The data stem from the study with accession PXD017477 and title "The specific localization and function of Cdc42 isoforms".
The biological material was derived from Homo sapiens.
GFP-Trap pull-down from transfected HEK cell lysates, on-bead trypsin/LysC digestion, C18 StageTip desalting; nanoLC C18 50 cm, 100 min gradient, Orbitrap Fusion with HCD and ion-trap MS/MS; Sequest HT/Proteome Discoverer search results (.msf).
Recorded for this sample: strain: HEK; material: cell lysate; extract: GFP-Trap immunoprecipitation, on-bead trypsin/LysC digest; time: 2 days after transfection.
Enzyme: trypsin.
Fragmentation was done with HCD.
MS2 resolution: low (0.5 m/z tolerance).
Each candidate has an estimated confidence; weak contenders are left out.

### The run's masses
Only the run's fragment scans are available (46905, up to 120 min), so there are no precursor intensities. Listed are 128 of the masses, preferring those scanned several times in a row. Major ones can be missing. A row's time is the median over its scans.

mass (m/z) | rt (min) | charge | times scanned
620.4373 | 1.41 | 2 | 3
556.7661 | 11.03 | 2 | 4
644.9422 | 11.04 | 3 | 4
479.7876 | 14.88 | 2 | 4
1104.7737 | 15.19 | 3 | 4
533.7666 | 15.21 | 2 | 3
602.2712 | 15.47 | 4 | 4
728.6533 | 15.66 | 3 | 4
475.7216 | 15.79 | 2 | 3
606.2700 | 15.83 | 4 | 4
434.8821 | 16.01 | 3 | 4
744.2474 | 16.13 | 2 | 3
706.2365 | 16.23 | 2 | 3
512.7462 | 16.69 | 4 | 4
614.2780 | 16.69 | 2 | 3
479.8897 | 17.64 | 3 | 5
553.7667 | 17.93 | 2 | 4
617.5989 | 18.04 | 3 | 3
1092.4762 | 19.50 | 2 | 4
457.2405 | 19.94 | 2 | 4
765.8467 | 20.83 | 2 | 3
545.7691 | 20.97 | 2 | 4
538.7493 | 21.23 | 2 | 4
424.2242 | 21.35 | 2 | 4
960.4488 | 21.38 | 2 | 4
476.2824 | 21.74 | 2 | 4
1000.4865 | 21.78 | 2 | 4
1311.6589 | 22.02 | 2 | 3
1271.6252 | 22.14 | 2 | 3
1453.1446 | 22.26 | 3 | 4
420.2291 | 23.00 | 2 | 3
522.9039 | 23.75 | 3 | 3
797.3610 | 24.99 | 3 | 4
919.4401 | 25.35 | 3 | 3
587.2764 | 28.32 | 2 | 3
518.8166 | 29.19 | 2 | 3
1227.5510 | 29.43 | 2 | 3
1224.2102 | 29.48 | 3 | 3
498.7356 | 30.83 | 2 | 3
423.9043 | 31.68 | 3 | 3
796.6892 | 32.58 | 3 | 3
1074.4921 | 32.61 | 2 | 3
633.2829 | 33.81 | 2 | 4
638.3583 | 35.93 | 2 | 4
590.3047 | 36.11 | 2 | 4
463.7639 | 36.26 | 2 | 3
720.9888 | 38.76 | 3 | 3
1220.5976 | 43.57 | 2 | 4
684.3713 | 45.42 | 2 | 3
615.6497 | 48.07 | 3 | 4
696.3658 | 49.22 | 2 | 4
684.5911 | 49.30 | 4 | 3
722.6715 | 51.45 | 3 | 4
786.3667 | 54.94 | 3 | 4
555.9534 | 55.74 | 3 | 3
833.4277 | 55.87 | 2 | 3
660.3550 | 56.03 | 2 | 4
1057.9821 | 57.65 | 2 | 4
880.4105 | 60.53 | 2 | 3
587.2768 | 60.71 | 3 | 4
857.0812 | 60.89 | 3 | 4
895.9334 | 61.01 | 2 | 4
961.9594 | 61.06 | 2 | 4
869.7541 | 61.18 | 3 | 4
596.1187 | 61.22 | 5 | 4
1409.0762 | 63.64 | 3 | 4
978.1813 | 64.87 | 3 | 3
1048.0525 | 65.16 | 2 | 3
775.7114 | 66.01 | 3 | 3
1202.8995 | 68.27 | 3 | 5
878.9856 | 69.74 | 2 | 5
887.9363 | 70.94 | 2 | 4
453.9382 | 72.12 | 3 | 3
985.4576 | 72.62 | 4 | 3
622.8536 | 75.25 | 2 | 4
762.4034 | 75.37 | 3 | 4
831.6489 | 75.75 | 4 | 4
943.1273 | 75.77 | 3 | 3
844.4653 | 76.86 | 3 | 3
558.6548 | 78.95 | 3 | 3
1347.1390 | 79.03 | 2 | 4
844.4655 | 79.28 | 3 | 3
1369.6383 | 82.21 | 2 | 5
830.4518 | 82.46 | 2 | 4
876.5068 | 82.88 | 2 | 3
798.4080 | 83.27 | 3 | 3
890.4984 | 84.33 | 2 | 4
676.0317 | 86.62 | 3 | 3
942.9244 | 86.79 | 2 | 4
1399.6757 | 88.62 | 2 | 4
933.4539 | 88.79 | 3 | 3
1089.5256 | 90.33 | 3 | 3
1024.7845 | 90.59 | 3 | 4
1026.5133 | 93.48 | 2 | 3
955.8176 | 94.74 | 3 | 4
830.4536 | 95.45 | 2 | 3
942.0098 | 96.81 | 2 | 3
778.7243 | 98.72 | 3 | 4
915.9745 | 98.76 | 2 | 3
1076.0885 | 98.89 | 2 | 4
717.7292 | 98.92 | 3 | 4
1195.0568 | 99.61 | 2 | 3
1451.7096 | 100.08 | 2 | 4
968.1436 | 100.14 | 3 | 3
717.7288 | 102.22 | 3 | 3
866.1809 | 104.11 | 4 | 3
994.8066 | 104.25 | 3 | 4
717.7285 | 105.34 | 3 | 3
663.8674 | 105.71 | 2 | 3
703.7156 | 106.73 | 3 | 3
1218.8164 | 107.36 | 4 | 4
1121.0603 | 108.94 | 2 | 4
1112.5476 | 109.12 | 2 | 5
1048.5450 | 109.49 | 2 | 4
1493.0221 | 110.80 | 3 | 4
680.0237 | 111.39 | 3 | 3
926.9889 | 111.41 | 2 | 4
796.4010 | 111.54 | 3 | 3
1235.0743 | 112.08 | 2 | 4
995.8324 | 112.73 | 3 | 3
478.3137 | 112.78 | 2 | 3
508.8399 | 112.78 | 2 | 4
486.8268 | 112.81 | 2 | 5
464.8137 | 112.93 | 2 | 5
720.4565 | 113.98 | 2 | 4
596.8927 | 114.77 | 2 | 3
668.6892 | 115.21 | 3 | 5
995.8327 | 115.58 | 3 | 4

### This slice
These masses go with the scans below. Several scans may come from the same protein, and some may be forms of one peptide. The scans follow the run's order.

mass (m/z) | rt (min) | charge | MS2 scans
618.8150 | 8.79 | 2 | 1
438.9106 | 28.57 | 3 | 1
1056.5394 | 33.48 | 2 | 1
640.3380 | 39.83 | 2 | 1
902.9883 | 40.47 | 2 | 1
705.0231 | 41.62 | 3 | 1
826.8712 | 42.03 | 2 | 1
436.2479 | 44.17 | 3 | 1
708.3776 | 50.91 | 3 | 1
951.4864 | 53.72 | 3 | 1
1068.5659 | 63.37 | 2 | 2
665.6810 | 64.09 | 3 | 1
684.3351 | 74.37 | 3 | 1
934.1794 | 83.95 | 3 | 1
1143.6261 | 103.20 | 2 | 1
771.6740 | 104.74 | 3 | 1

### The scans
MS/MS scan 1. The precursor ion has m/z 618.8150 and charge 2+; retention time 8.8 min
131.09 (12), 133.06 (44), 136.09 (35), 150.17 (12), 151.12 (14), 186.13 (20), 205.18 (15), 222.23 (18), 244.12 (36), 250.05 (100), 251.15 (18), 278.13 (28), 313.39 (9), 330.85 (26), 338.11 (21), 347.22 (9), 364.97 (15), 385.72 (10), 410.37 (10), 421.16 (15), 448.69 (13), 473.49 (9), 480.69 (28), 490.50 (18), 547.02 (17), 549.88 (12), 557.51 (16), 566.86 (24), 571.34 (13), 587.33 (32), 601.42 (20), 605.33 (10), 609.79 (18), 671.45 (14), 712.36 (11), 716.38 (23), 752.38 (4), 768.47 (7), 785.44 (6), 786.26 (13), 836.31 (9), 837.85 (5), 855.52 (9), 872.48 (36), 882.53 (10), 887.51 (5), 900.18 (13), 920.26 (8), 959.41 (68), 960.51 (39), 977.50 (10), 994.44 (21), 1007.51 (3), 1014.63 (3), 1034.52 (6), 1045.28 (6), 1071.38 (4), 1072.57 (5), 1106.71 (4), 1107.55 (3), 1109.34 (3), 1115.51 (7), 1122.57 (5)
Annotation:
ion	m/z
y2	244.12
y5	557.51
y7	785.44
y8	872.48
y9	959.41
y10	1122.57
b2	278.13
b3	364.97
y7-NH3	768.47
b3-H2O	347.22
b10-H2O	1072.57
a2	250.05
parent-H2O++	609.79
immonium Y	136.09
y9 isotope	960.51
Peptide: NYSSDLGKQPK (prob. 99%)

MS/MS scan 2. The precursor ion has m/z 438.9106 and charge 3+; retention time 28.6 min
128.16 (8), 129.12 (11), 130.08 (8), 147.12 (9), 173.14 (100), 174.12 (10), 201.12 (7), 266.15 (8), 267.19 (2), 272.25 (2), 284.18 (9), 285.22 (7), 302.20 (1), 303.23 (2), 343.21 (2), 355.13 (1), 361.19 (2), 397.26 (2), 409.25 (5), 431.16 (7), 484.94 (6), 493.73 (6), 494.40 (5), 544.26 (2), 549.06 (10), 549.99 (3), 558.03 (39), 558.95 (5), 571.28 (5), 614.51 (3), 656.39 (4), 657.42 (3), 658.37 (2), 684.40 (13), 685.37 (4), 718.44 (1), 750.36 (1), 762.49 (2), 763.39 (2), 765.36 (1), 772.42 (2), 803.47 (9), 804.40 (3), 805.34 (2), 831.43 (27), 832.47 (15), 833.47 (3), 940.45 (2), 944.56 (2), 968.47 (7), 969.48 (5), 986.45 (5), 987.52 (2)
Annotation:
ion	m/z
y1	147.12
y2	284.18
y3	431.16
y4	544.26
y6	772.42
y9++	558.03
y10++	614.51
b2	201.12
b5++	272.25
y1-H2O	129.12
y2-H2O	266.15
y9-H2O++	549.06
a2	173.14
Peptide: SIGERDLIFHK (prob. 99%)

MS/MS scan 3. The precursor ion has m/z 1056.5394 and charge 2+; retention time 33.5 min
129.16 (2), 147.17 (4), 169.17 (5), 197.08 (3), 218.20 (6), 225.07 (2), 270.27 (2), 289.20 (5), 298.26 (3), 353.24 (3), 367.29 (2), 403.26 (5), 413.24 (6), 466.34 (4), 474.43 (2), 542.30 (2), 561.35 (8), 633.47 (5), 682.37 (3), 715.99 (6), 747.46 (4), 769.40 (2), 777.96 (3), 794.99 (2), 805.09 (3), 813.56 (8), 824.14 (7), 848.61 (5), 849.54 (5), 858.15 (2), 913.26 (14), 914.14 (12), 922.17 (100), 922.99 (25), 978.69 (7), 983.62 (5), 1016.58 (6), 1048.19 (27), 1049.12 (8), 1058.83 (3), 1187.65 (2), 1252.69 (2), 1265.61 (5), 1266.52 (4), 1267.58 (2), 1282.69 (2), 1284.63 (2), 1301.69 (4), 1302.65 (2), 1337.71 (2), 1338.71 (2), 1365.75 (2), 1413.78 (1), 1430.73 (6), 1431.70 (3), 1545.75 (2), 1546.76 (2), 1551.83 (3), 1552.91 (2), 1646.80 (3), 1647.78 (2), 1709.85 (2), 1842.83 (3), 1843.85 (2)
Annotation:
ion	m/z
y1	147.17
y2	218.20
y3	289.20
y4	403.26
y5	474.43
y6	561.35
y8	747.46
y10	1016.58
y12	1187.65
y13	1301.69
y14	1430.73
y14++	715.99
y15	1545.75
y16	1646.80
y16++	824.14
y18	1842.83
y18++	922.17
y19++	978.69
b3	270.27
b4	367.29
b5	466.34
b7	682.37
b12	1252.69
b13	1365.75
b15	1551.83
b17	1709.85
b20++	983.62
y13-NH3	1284.63
y18-H2O++	913.26
y13 isotope	1302.65
y14 isotope	1431.70
y15 isotope	1546.76
b15 isotope	1552.91
y16 isotope	1647.78
y18 isotope	1843.85
Peptide: VGIPVTDENGNRLGESANAAK (prob. 99%)

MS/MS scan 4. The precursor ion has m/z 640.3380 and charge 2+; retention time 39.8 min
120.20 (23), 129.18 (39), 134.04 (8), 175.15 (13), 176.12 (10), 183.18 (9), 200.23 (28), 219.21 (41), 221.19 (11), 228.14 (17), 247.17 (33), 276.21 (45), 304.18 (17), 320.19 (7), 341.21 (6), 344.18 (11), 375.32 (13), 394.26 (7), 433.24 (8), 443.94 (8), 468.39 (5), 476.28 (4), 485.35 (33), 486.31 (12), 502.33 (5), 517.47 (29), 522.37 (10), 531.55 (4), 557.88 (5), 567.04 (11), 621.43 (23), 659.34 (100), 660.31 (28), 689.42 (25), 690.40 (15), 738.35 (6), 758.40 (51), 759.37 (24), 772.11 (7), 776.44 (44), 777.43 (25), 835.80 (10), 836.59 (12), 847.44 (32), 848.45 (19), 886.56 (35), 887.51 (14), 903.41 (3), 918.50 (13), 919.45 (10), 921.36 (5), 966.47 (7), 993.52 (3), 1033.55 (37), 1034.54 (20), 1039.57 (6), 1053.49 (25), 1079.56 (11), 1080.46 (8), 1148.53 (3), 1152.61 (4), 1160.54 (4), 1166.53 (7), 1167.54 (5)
Annotation:
ion	m/z
y1	175.15
y2	304.18
y3	433.24
y5	659.34
y6	758.40
y7	886.56
y7++	443.94
y8	1033.55
y8++	517.47
y9++	567.04
b2	247.17
b3	394.26
b4	522.37
b5	621.43
b7	847.44
y9-H2O++	557.88
a2	219.21
y5 isotope	660.31
y6 isotope	759.37
b7 isotope	848.45
y7 isotope	887.51
y8 isotope	1034.54
Peptide: FVFKVPEEER (prob. 99%)

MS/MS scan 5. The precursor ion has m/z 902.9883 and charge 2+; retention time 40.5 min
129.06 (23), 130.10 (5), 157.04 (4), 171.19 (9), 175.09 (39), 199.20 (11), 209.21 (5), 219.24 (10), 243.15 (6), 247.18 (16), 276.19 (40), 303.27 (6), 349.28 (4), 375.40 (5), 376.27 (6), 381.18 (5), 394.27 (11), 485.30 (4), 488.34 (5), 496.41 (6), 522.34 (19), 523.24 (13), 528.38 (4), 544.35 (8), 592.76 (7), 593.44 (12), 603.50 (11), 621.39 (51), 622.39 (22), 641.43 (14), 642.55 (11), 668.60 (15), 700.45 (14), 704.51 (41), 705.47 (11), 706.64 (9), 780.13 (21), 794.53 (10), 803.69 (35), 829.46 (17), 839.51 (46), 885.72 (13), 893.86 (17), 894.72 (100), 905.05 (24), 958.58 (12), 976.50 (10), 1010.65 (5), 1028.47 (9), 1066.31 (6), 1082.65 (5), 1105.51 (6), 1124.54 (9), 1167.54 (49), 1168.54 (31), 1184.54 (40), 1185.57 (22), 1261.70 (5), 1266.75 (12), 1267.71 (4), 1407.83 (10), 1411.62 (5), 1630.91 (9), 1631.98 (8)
Against scan 4, the neutral mass is about 525.30 Da heavier. Recurring here: scan 4's b2, b3, b4, b5 and y1. Moved by the same mass, divided by the ion's charge: that scan's y3 to 958.58 (y7 here), y5 to 1184.54 (y9 here), y8++ to 780.13 (y12++ here).
Annotation:
ion	m/z
y1	175.09
y2	303.27
y4	544.35
y7	958.58
y9	1184.54
y9++	592.76
y12++	780.13
b2	247.18
b3	394.27
b4	522.34
b5	621.39
b8	976.50
b9	1105.51
b10	1261.70
b13	1630.91
y1-H2O	157.04
y9-NH3	1167.54
y10-NH3	1266.75
b3-H2O	376.27
b5-H2O	603.50
a2	219.24
a5	593.44
y5 or b6-H2O	700.45
y6 or b7-H2O	829.46
parent-H2O++	893.86
b5 isotope	622.39
y9-NH3 isotope	1168.54
y9 isotope	1185.57
y10-NH3 isotope	1267.71
b13 isotope	1631.98
Peptide: FVFKVPEEERLQQR (prob. 99%)

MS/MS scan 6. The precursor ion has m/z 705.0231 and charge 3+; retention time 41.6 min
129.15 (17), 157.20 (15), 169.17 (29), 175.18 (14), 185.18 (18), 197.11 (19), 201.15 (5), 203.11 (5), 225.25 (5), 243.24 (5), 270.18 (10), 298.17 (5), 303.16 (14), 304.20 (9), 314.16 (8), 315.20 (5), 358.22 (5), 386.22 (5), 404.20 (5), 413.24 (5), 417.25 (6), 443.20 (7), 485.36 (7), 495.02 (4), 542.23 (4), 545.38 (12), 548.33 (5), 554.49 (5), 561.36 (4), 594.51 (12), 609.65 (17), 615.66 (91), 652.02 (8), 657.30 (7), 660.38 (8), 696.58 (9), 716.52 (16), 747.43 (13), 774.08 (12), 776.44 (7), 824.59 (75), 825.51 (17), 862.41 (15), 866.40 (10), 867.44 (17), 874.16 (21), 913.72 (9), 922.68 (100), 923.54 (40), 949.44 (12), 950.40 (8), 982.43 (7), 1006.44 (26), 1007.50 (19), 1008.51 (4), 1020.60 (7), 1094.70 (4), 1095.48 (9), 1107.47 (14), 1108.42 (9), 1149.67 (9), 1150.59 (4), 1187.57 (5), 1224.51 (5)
Against scan 3, this peptide measures about 0.98 Da heavier. Recurring here: scan 3's b3, y6, y8, y12 and y16++.
Annotation:
ion	m/z
y6	561.36
y8	747.43
y12	1187.57
y12++	594.51
y13++	652.02
y14++	716.52
y15++	774.08
y16++	824.59
y17++	874.16
y18++	922.68
y18+++	615.66
b2	157.20
b3	270.18
y2-NH3	201.15
y4-NH3	386.22
a2 or y1-H2O	129.15
Peptide: VGIPVTDEN[Deamidated]GNRLGESANAAK (prob. 85%)

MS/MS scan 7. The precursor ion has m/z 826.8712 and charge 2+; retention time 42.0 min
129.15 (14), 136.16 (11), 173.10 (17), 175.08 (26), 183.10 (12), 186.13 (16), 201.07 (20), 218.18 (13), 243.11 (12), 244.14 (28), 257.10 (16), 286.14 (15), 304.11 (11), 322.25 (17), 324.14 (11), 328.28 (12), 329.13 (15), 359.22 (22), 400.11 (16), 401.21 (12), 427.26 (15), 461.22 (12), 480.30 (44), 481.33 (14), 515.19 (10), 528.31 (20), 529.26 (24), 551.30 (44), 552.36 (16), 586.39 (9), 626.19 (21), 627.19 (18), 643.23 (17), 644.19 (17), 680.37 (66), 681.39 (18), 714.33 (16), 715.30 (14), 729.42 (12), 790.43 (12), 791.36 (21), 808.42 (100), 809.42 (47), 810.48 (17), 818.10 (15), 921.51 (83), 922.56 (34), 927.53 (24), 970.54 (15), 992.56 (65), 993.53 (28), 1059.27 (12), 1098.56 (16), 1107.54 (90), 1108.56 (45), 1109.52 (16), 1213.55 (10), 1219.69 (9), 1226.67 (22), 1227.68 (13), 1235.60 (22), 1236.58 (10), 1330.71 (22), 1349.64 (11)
Annotation:
ion	m/z
y1	175.08
y2	322.25
y4	480.30
y5	551.30
y6	680.37
y7	808.42
y8	921.51
y8++	461.22
y9	992.56
y10	1107.54
y11	1235.60
y12	1349.64
b2	201.07
b3	304.11
y7-H2O	790.43
y7-NH3	791.36
b2-H2O	183.10
b3-H2O	286.14
b4-H2O	400.11
b5-NH3	529.26
b6-H2O	643.23
b7-H2O	714.33
b12-NH3	1213.55
a2	173.10
parent-H2O++	818.10
y4 isotope	481.33
y5 isotope	552.36
y6 isotope	681.39
y7 isotope	809.42
y8 isotope	922.56
y9 isotope	993.53
y10 isotope	1108.56
y11 isotope	1236.58
Peptide: EACNQDALQEAGTFR (prob. 90%)

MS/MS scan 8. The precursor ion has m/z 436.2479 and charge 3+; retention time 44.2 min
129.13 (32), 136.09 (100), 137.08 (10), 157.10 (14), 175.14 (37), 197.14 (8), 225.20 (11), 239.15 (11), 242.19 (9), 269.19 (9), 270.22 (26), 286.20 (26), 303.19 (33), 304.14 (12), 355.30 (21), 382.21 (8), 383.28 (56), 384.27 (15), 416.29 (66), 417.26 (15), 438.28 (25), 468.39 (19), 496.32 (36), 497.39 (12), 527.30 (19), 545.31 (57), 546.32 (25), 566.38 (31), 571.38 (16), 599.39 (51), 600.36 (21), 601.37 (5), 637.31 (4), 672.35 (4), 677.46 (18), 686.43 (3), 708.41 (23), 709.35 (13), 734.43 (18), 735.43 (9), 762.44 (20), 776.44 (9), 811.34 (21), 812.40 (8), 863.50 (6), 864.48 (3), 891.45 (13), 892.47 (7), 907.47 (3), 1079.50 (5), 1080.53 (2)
Annotation:
ion	m/z
y1	175.14
y2	303.19
y3	416.29
y4	545.31
y5	708.41
y6	811.34
b2	270.22
b3	383.28
b4	496.32
b5	599.39
b6	762.44
b6++	382.21
b7	891.45
y1-H2O	157.10
y2-NH3	286.20
y4-H2O	527.30
y7-NH3	907.47
a1	129.13
a2	242.19
a3	355.30
a4	468.39
a7	863.50
immonium Y	136.09
b3 isotope	384.27
y3 isotope	417.26
b4 isotope	497.39
y4 isotope	546.32
b5 isotope	600.36
y5 isotope	709.35
y6 isotope	812.40
b7 isotope	892.47
Peptide: RLILCYEIQR (prob. 90%)

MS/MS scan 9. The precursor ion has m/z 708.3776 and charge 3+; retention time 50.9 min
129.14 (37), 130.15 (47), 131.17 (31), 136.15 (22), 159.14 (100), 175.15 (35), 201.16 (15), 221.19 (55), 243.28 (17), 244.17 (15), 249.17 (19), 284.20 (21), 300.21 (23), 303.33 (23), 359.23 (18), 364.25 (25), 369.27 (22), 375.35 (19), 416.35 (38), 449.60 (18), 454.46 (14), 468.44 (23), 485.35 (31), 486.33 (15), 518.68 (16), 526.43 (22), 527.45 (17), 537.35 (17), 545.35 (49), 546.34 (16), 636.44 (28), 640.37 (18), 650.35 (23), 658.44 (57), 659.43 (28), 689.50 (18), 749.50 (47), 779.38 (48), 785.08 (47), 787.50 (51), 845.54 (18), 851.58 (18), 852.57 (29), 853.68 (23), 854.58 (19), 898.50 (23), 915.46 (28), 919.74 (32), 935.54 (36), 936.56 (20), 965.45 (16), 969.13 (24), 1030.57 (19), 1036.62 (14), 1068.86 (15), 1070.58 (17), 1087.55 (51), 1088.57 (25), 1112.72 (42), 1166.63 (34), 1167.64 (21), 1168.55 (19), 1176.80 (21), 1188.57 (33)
Annotation:
ion	m/z
y1	175.15
y2	303.33
y3	416.35
y4	545.35
y5	658.44
y6	787.50
y7	915.46
y8	1030.57
y9	1087.55
y10	1188.57
b5	537.35
b6	636.44
b7	749.50
b7++	375.35
b8	935.54
b8++	468.44
b9	1036.62
y5-H2O	640.37
y7-NH3	898.50
y9-NH3	1070.58
b15-H2O++	845.54
immonium W	159.14
y4 isotope	546.34
y5 isotope	659.43
b8 isotope	936.56
y9 isotope	1088.57
Peptide: KGTHIVLWTGDQELELQR (prob. 99%)

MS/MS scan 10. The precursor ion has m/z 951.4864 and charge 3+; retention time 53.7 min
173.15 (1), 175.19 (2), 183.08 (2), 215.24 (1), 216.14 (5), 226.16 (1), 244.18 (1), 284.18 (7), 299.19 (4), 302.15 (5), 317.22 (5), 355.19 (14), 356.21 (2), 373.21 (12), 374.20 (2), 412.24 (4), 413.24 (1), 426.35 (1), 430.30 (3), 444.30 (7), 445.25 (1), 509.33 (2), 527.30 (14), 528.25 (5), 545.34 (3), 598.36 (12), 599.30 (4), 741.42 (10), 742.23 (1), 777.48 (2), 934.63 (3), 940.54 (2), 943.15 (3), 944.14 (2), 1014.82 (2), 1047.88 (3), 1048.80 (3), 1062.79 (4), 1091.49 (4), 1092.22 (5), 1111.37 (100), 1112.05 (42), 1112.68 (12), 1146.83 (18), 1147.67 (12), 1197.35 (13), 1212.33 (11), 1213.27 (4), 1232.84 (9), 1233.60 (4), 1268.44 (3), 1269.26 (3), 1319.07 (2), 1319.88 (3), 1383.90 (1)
Annotation:
ion	m/z
y1	175.19
y5++	284.18
y17++	934.63
y21++	1091.49
y25++	1319.07
b2	216.14
b7-NH3	741.42
y22-H2O++ or y11-H2O	1146.83
y23++ or b23++	1212.33
b7-NH3 isotope	742.23
Peptide: SQTIIQSGAVIDCEDKN[+0.9840]GNTPLHIAAR (prob. 40%) or SQTIIQSGAVIDCEDKNGNTPLHIAAR as its M+1 isotope (prob. 40%) or SQTIIQSGAVIDCEDKNGN[+0.9840]TPLHIAAR (prob. 5%)
Deamidation and a 13C precursor both add about 1 Da.

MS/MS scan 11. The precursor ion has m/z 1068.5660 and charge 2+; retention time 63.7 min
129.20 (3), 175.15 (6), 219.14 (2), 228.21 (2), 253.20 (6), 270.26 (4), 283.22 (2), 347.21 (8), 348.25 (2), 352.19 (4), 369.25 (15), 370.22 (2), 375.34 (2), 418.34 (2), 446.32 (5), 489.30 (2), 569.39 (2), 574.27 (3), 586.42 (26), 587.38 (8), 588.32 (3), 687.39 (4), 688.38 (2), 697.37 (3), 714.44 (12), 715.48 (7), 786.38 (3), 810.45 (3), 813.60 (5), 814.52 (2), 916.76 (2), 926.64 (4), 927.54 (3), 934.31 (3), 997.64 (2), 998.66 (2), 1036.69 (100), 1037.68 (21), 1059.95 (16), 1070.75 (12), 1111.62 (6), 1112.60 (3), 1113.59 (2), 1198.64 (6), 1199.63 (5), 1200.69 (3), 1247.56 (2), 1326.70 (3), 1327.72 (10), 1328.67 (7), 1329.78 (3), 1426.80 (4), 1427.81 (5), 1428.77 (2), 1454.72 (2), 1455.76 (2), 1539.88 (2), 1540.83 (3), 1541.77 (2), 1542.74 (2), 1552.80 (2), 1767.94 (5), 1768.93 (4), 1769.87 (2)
Annotation:
ion	m/z
y1	175.15
y3	369.25
y12	1326.70
b2	270.26
b16	1767.94
y3-NH3	352.19
y6-H2O	697.37
b2-NH3	253.20
y3 isotope	370.22
b16 isotope	1768.93
Peptide: IRPLNSEGTLNLLNCEPPR (prob. 90%)

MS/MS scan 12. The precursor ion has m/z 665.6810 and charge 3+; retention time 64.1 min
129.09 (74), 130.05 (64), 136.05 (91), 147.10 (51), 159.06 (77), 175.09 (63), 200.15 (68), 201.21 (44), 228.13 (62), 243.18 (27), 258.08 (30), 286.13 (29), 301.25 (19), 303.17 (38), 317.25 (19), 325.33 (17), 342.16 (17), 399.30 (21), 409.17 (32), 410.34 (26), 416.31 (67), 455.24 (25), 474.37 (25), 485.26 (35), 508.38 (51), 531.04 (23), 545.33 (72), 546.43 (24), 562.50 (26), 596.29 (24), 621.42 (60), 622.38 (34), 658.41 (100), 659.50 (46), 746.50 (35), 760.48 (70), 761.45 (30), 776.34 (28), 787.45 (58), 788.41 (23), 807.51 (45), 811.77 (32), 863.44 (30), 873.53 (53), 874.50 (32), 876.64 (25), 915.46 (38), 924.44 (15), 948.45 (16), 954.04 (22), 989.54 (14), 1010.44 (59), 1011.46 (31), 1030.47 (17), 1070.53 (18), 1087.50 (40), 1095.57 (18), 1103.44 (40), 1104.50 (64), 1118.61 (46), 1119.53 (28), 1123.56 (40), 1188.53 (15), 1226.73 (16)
Relative to scan 9, this peptide measures about 128.09 Da lighter. Shared peaks include that scan's y3, y4, y5, y6, y7, y8, y9 and y10. Shifted by that mass: that scan's b5 to 409.17 (b4 here), b6 to 508.38 (b5 here), b7 to 621.42 (b6 here), b8 to 807.51 (b7 here).
Annotation:
ion	m/z
y1	175.09
y2	303.17
y3	416.31
y4	545.33
y5	658.41
y6	787.45
y7	915.46
y8	1030.47
y9	1087.50
y10	1188.53
b4	409.17
b5	508.38
b6	621.42
b7	807.51
b8++	455.24
y2-NH3	286.13
y3-NH3	399.30
y9-NH3	1070.53
b9-H2O++	474.37
b11-NH3++ or b11-H2O++	596.29
y4 isotope	546.43
y5 isotope	659.50
y6 isotope	788.41
Peptide: GTHIVLWTGDQELELQR (prob. 99%)

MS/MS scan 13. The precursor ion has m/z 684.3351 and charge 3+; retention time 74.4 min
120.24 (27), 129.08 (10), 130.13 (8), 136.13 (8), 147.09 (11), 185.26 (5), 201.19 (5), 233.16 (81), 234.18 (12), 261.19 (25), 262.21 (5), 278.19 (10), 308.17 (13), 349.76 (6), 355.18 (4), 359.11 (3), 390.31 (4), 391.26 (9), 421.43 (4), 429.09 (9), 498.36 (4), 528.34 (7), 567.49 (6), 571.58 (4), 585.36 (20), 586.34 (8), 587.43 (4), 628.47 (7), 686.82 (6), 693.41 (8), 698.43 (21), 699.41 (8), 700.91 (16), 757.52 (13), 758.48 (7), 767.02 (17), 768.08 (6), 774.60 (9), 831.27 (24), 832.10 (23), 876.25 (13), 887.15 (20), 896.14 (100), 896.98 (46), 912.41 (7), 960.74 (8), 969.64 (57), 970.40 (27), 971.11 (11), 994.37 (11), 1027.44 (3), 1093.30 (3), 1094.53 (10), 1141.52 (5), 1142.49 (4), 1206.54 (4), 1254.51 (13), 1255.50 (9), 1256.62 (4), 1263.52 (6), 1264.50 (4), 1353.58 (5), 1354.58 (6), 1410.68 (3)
Annotation:
ion	m/z
y1	147.09
y2	278.19
y3	391.26
y4	528.34
y5	585.36
y6	698.43
y6++	349.76
y8	912.41
y9	1027.44
y12++	693.41
y13++	767.02
y15++	896.14
y16++	969.64
b2	261.19
b3	390.31
b10	1254.51
b11	1353.58
y1-H2O	129.08
a2	233.16
b14++ or y14++	831.27
y15-H2O++ or b15++	887.15
immonium F	120.24
y5 isotope	586.34
y6 isotope	699.41
b10 isotope	1255.50
Peptide: LFEEFRDSDDVLGHIMK (prob. 99%)

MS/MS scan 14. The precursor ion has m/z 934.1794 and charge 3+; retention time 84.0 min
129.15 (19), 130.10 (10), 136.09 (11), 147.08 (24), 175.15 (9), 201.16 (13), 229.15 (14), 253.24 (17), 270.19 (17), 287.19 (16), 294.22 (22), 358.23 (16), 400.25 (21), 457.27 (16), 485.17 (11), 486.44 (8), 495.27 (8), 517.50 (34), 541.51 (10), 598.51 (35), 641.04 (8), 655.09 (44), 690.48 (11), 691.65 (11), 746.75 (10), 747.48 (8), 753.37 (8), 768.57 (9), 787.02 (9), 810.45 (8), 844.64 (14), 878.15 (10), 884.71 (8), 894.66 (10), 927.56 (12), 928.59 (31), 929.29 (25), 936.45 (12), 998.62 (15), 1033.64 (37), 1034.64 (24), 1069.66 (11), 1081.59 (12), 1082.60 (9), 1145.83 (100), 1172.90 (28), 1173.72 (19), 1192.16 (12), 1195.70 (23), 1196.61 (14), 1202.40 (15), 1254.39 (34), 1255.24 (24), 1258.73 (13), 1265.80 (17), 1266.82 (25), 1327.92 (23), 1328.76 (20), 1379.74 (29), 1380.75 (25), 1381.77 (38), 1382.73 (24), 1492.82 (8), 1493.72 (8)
Annotation:
ion	m/z
y1	147.08
y2	294.22
y3	457.27
y3++	229.15
y7	936.45
y8	1033.64
y8++	517.50
y10	1265.80
y11	1379.74
y11++	690.48
y12	1492.82
y22+++	844.64
b2	270.19
b7	810.45
b10	1081.59
b10++	541.51
b11	1195.70
b11++	598.51
b12++	655.09
b14++	768.57
b16++	884.71
b21++	1172.90
b22++	1254.39
b23++	1327.92
y1-H2O	129.15
b2-NH3	253.24
parent-H2O+++	928.59
immonium Y	136.09
y8 isotope	1034.64
b10 isotope	1082.60
b11 isotope	1196.61
y11 isotope	1380.75
y12 isotope	1493.72
Peptide: IRPLNSEGTLNLLNCEPPRLIYFK (prob. 90%)

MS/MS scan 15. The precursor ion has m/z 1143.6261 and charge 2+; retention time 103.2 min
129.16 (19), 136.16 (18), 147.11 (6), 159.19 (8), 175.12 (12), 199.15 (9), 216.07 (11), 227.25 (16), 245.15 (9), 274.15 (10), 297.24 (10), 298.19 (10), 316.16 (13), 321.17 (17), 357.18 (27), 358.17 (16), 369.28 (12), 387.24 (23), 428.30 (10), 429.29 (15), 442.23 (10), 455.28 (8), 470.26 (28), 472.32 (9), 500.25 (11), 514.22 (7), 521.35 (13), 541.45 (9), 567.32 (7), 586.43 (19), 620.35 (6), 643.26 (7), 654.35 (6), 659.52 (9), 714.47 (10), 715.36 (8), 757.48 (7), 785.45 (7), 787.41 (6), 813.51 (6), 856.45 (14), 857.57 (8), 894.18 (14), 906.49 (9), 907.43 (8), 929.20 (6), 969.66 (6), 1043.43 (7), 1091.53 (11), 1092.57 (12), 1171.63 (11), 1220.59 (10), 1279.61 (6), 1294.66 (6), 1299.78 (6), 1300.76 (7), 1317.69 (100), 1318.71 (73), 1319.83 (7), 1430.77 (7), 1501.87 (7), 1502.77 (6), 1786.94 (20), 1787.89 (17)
Annotation:
ion	m/z
y1	147.11
y10	1220.59
y11	1317.69
y11++	659.52
y12	1430.77
y13	1501.87
y16	1786.94
y16++	894.18
b2	227.25
b3	358.17
b4	429.29
b5	500.25
b7	654.35
b8	785.45
b9	856.45
b10	969.66
y1-H2O	129.16
y3-NH3	387.24
y6-H2O	714.47
y11-H2O	1299.78
y11-NH3	1300.76
a2	199.15
a5	472.32
a8	757.48
b9 isotope	857.57
y11 isotope	1318.71
y13 isotope	1502.77
y16 isotope	1787.89
Peptide: ILMAAPGMAIPPFIMNTLEKK (prob. 99%)

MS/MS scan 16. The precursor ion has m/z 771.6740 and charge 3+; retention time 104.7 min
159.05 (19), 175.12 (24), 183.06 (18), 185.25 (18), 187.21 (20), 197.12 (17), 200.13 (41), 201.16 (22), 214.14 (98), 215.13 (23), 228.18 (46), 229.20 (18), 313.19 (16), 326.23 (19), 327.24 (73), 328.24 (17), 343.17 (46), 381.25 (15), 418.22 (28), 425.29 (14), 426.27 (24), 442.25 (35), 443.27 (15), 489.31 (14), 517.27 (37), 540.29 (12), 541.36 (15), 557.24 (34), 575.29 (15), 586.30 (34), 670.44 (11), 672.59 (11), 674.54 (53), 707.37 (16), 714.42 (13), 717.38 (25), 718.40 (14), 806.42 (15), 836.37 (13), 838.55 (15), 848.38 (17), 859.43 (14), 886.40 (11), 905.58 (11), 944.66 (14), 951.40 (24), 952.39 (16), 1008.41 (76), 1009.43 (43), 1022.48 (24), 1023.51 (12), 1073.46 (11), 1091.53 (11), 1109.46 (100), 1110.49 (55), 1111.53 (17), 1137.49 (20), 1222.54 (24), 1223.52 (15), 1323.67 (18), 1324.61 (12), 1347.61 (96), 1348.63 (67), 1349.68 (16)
Annotation:
ion	m/z
y1	175.12
y4	586.30
y5	717.38
y6	848.38
y7	951.40
y8	1008.41
y9	1109.46
y10	1222.54
y11	1323.67
b4	418.22
b5	517.27
b8	859.43
b10-H2O	1073.46
b10 or y19++	1091.53
y5 isotope	718.40
y7 isotope	952.39
y8 isotope	1009.43
y9 isotope	1110.49
y10 isotope	1223.52
y11 isotope	1324.61
Peptide: MSAQVPMNMTITGCMMTFYR (prob. 90%)

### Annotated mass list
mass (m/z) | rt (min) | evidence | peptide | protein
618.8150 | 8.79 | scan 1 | NYSSDLGKQPK | TIMELESS
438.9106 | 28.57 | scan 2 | SIGERDLIFHK | TIMELESS
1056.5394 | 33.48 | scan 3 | VGIPVTDENGNRLGESANAAK | SFXN1
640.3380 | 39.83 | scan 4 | FVFKVPEEER | CDC42BPB
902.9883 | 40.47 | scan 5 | FVFKVPEEERLQQR | CDC42BPB
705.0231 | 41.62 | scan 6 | VGIPVTDEN[Deamidated]GNRLGESANAAK | SFXN1
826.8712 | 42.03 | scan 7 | EACNQDALQEAGTFR | RNF213
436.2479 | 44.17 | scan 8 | RLILCYEIQR | CDC42BPB
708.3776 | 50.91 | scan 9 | KGTHIVLWTGDQELELQR | TIMELESS
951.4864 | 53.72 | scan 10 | SQTIIQSGAVIDCEDKN[+0.9840]GNTPLHIAAR (uncertain) | ANKRD28
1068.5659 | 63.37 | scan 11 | IRPLNSEGTLNLLNCEPPR | CDC42BPB
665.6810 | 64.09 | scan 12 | GTHIVLWTGDQELELQR | TIMELESS
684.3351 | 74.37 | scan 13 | LFEEFRDSDDVLGHIMK | TIMELESS
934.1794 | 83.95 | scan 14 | IRPLNSEGTLNLLNCEPPRLIYFK | CDC42BPB
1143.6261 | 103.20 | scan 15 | ILMAAPGMAIPPFIMNTLEKK | SFXN1
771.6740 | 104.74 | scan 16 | MSAQVPMNMTITGCMMTFYR | SFXN1

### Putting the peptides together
- Scans 1, 2, 9, 12 and 13: 5 peptides of Protein timeless homolog (TIMELESS, Q9UNS1). These scans cover residues 289-299, 306-316 and 882-916 of its 1208 residues.
- Scans 3, 6, 15 and 16: 3 peptides of Sideroflexin-1 (SFXN1, Q9H9B4). These scans cover residues 93-112, 203-223 and 234-254 of its 322 residues.
- Scans 4, 5, 8, 11 and 14: 5 peptides of Serine/threonine-protein kinase MRCK beta (CDC42BPB, Q9Y5S2). These scans cover residues 1350-1359, 1503-1526 and 1556-1569 of its 1711 residues.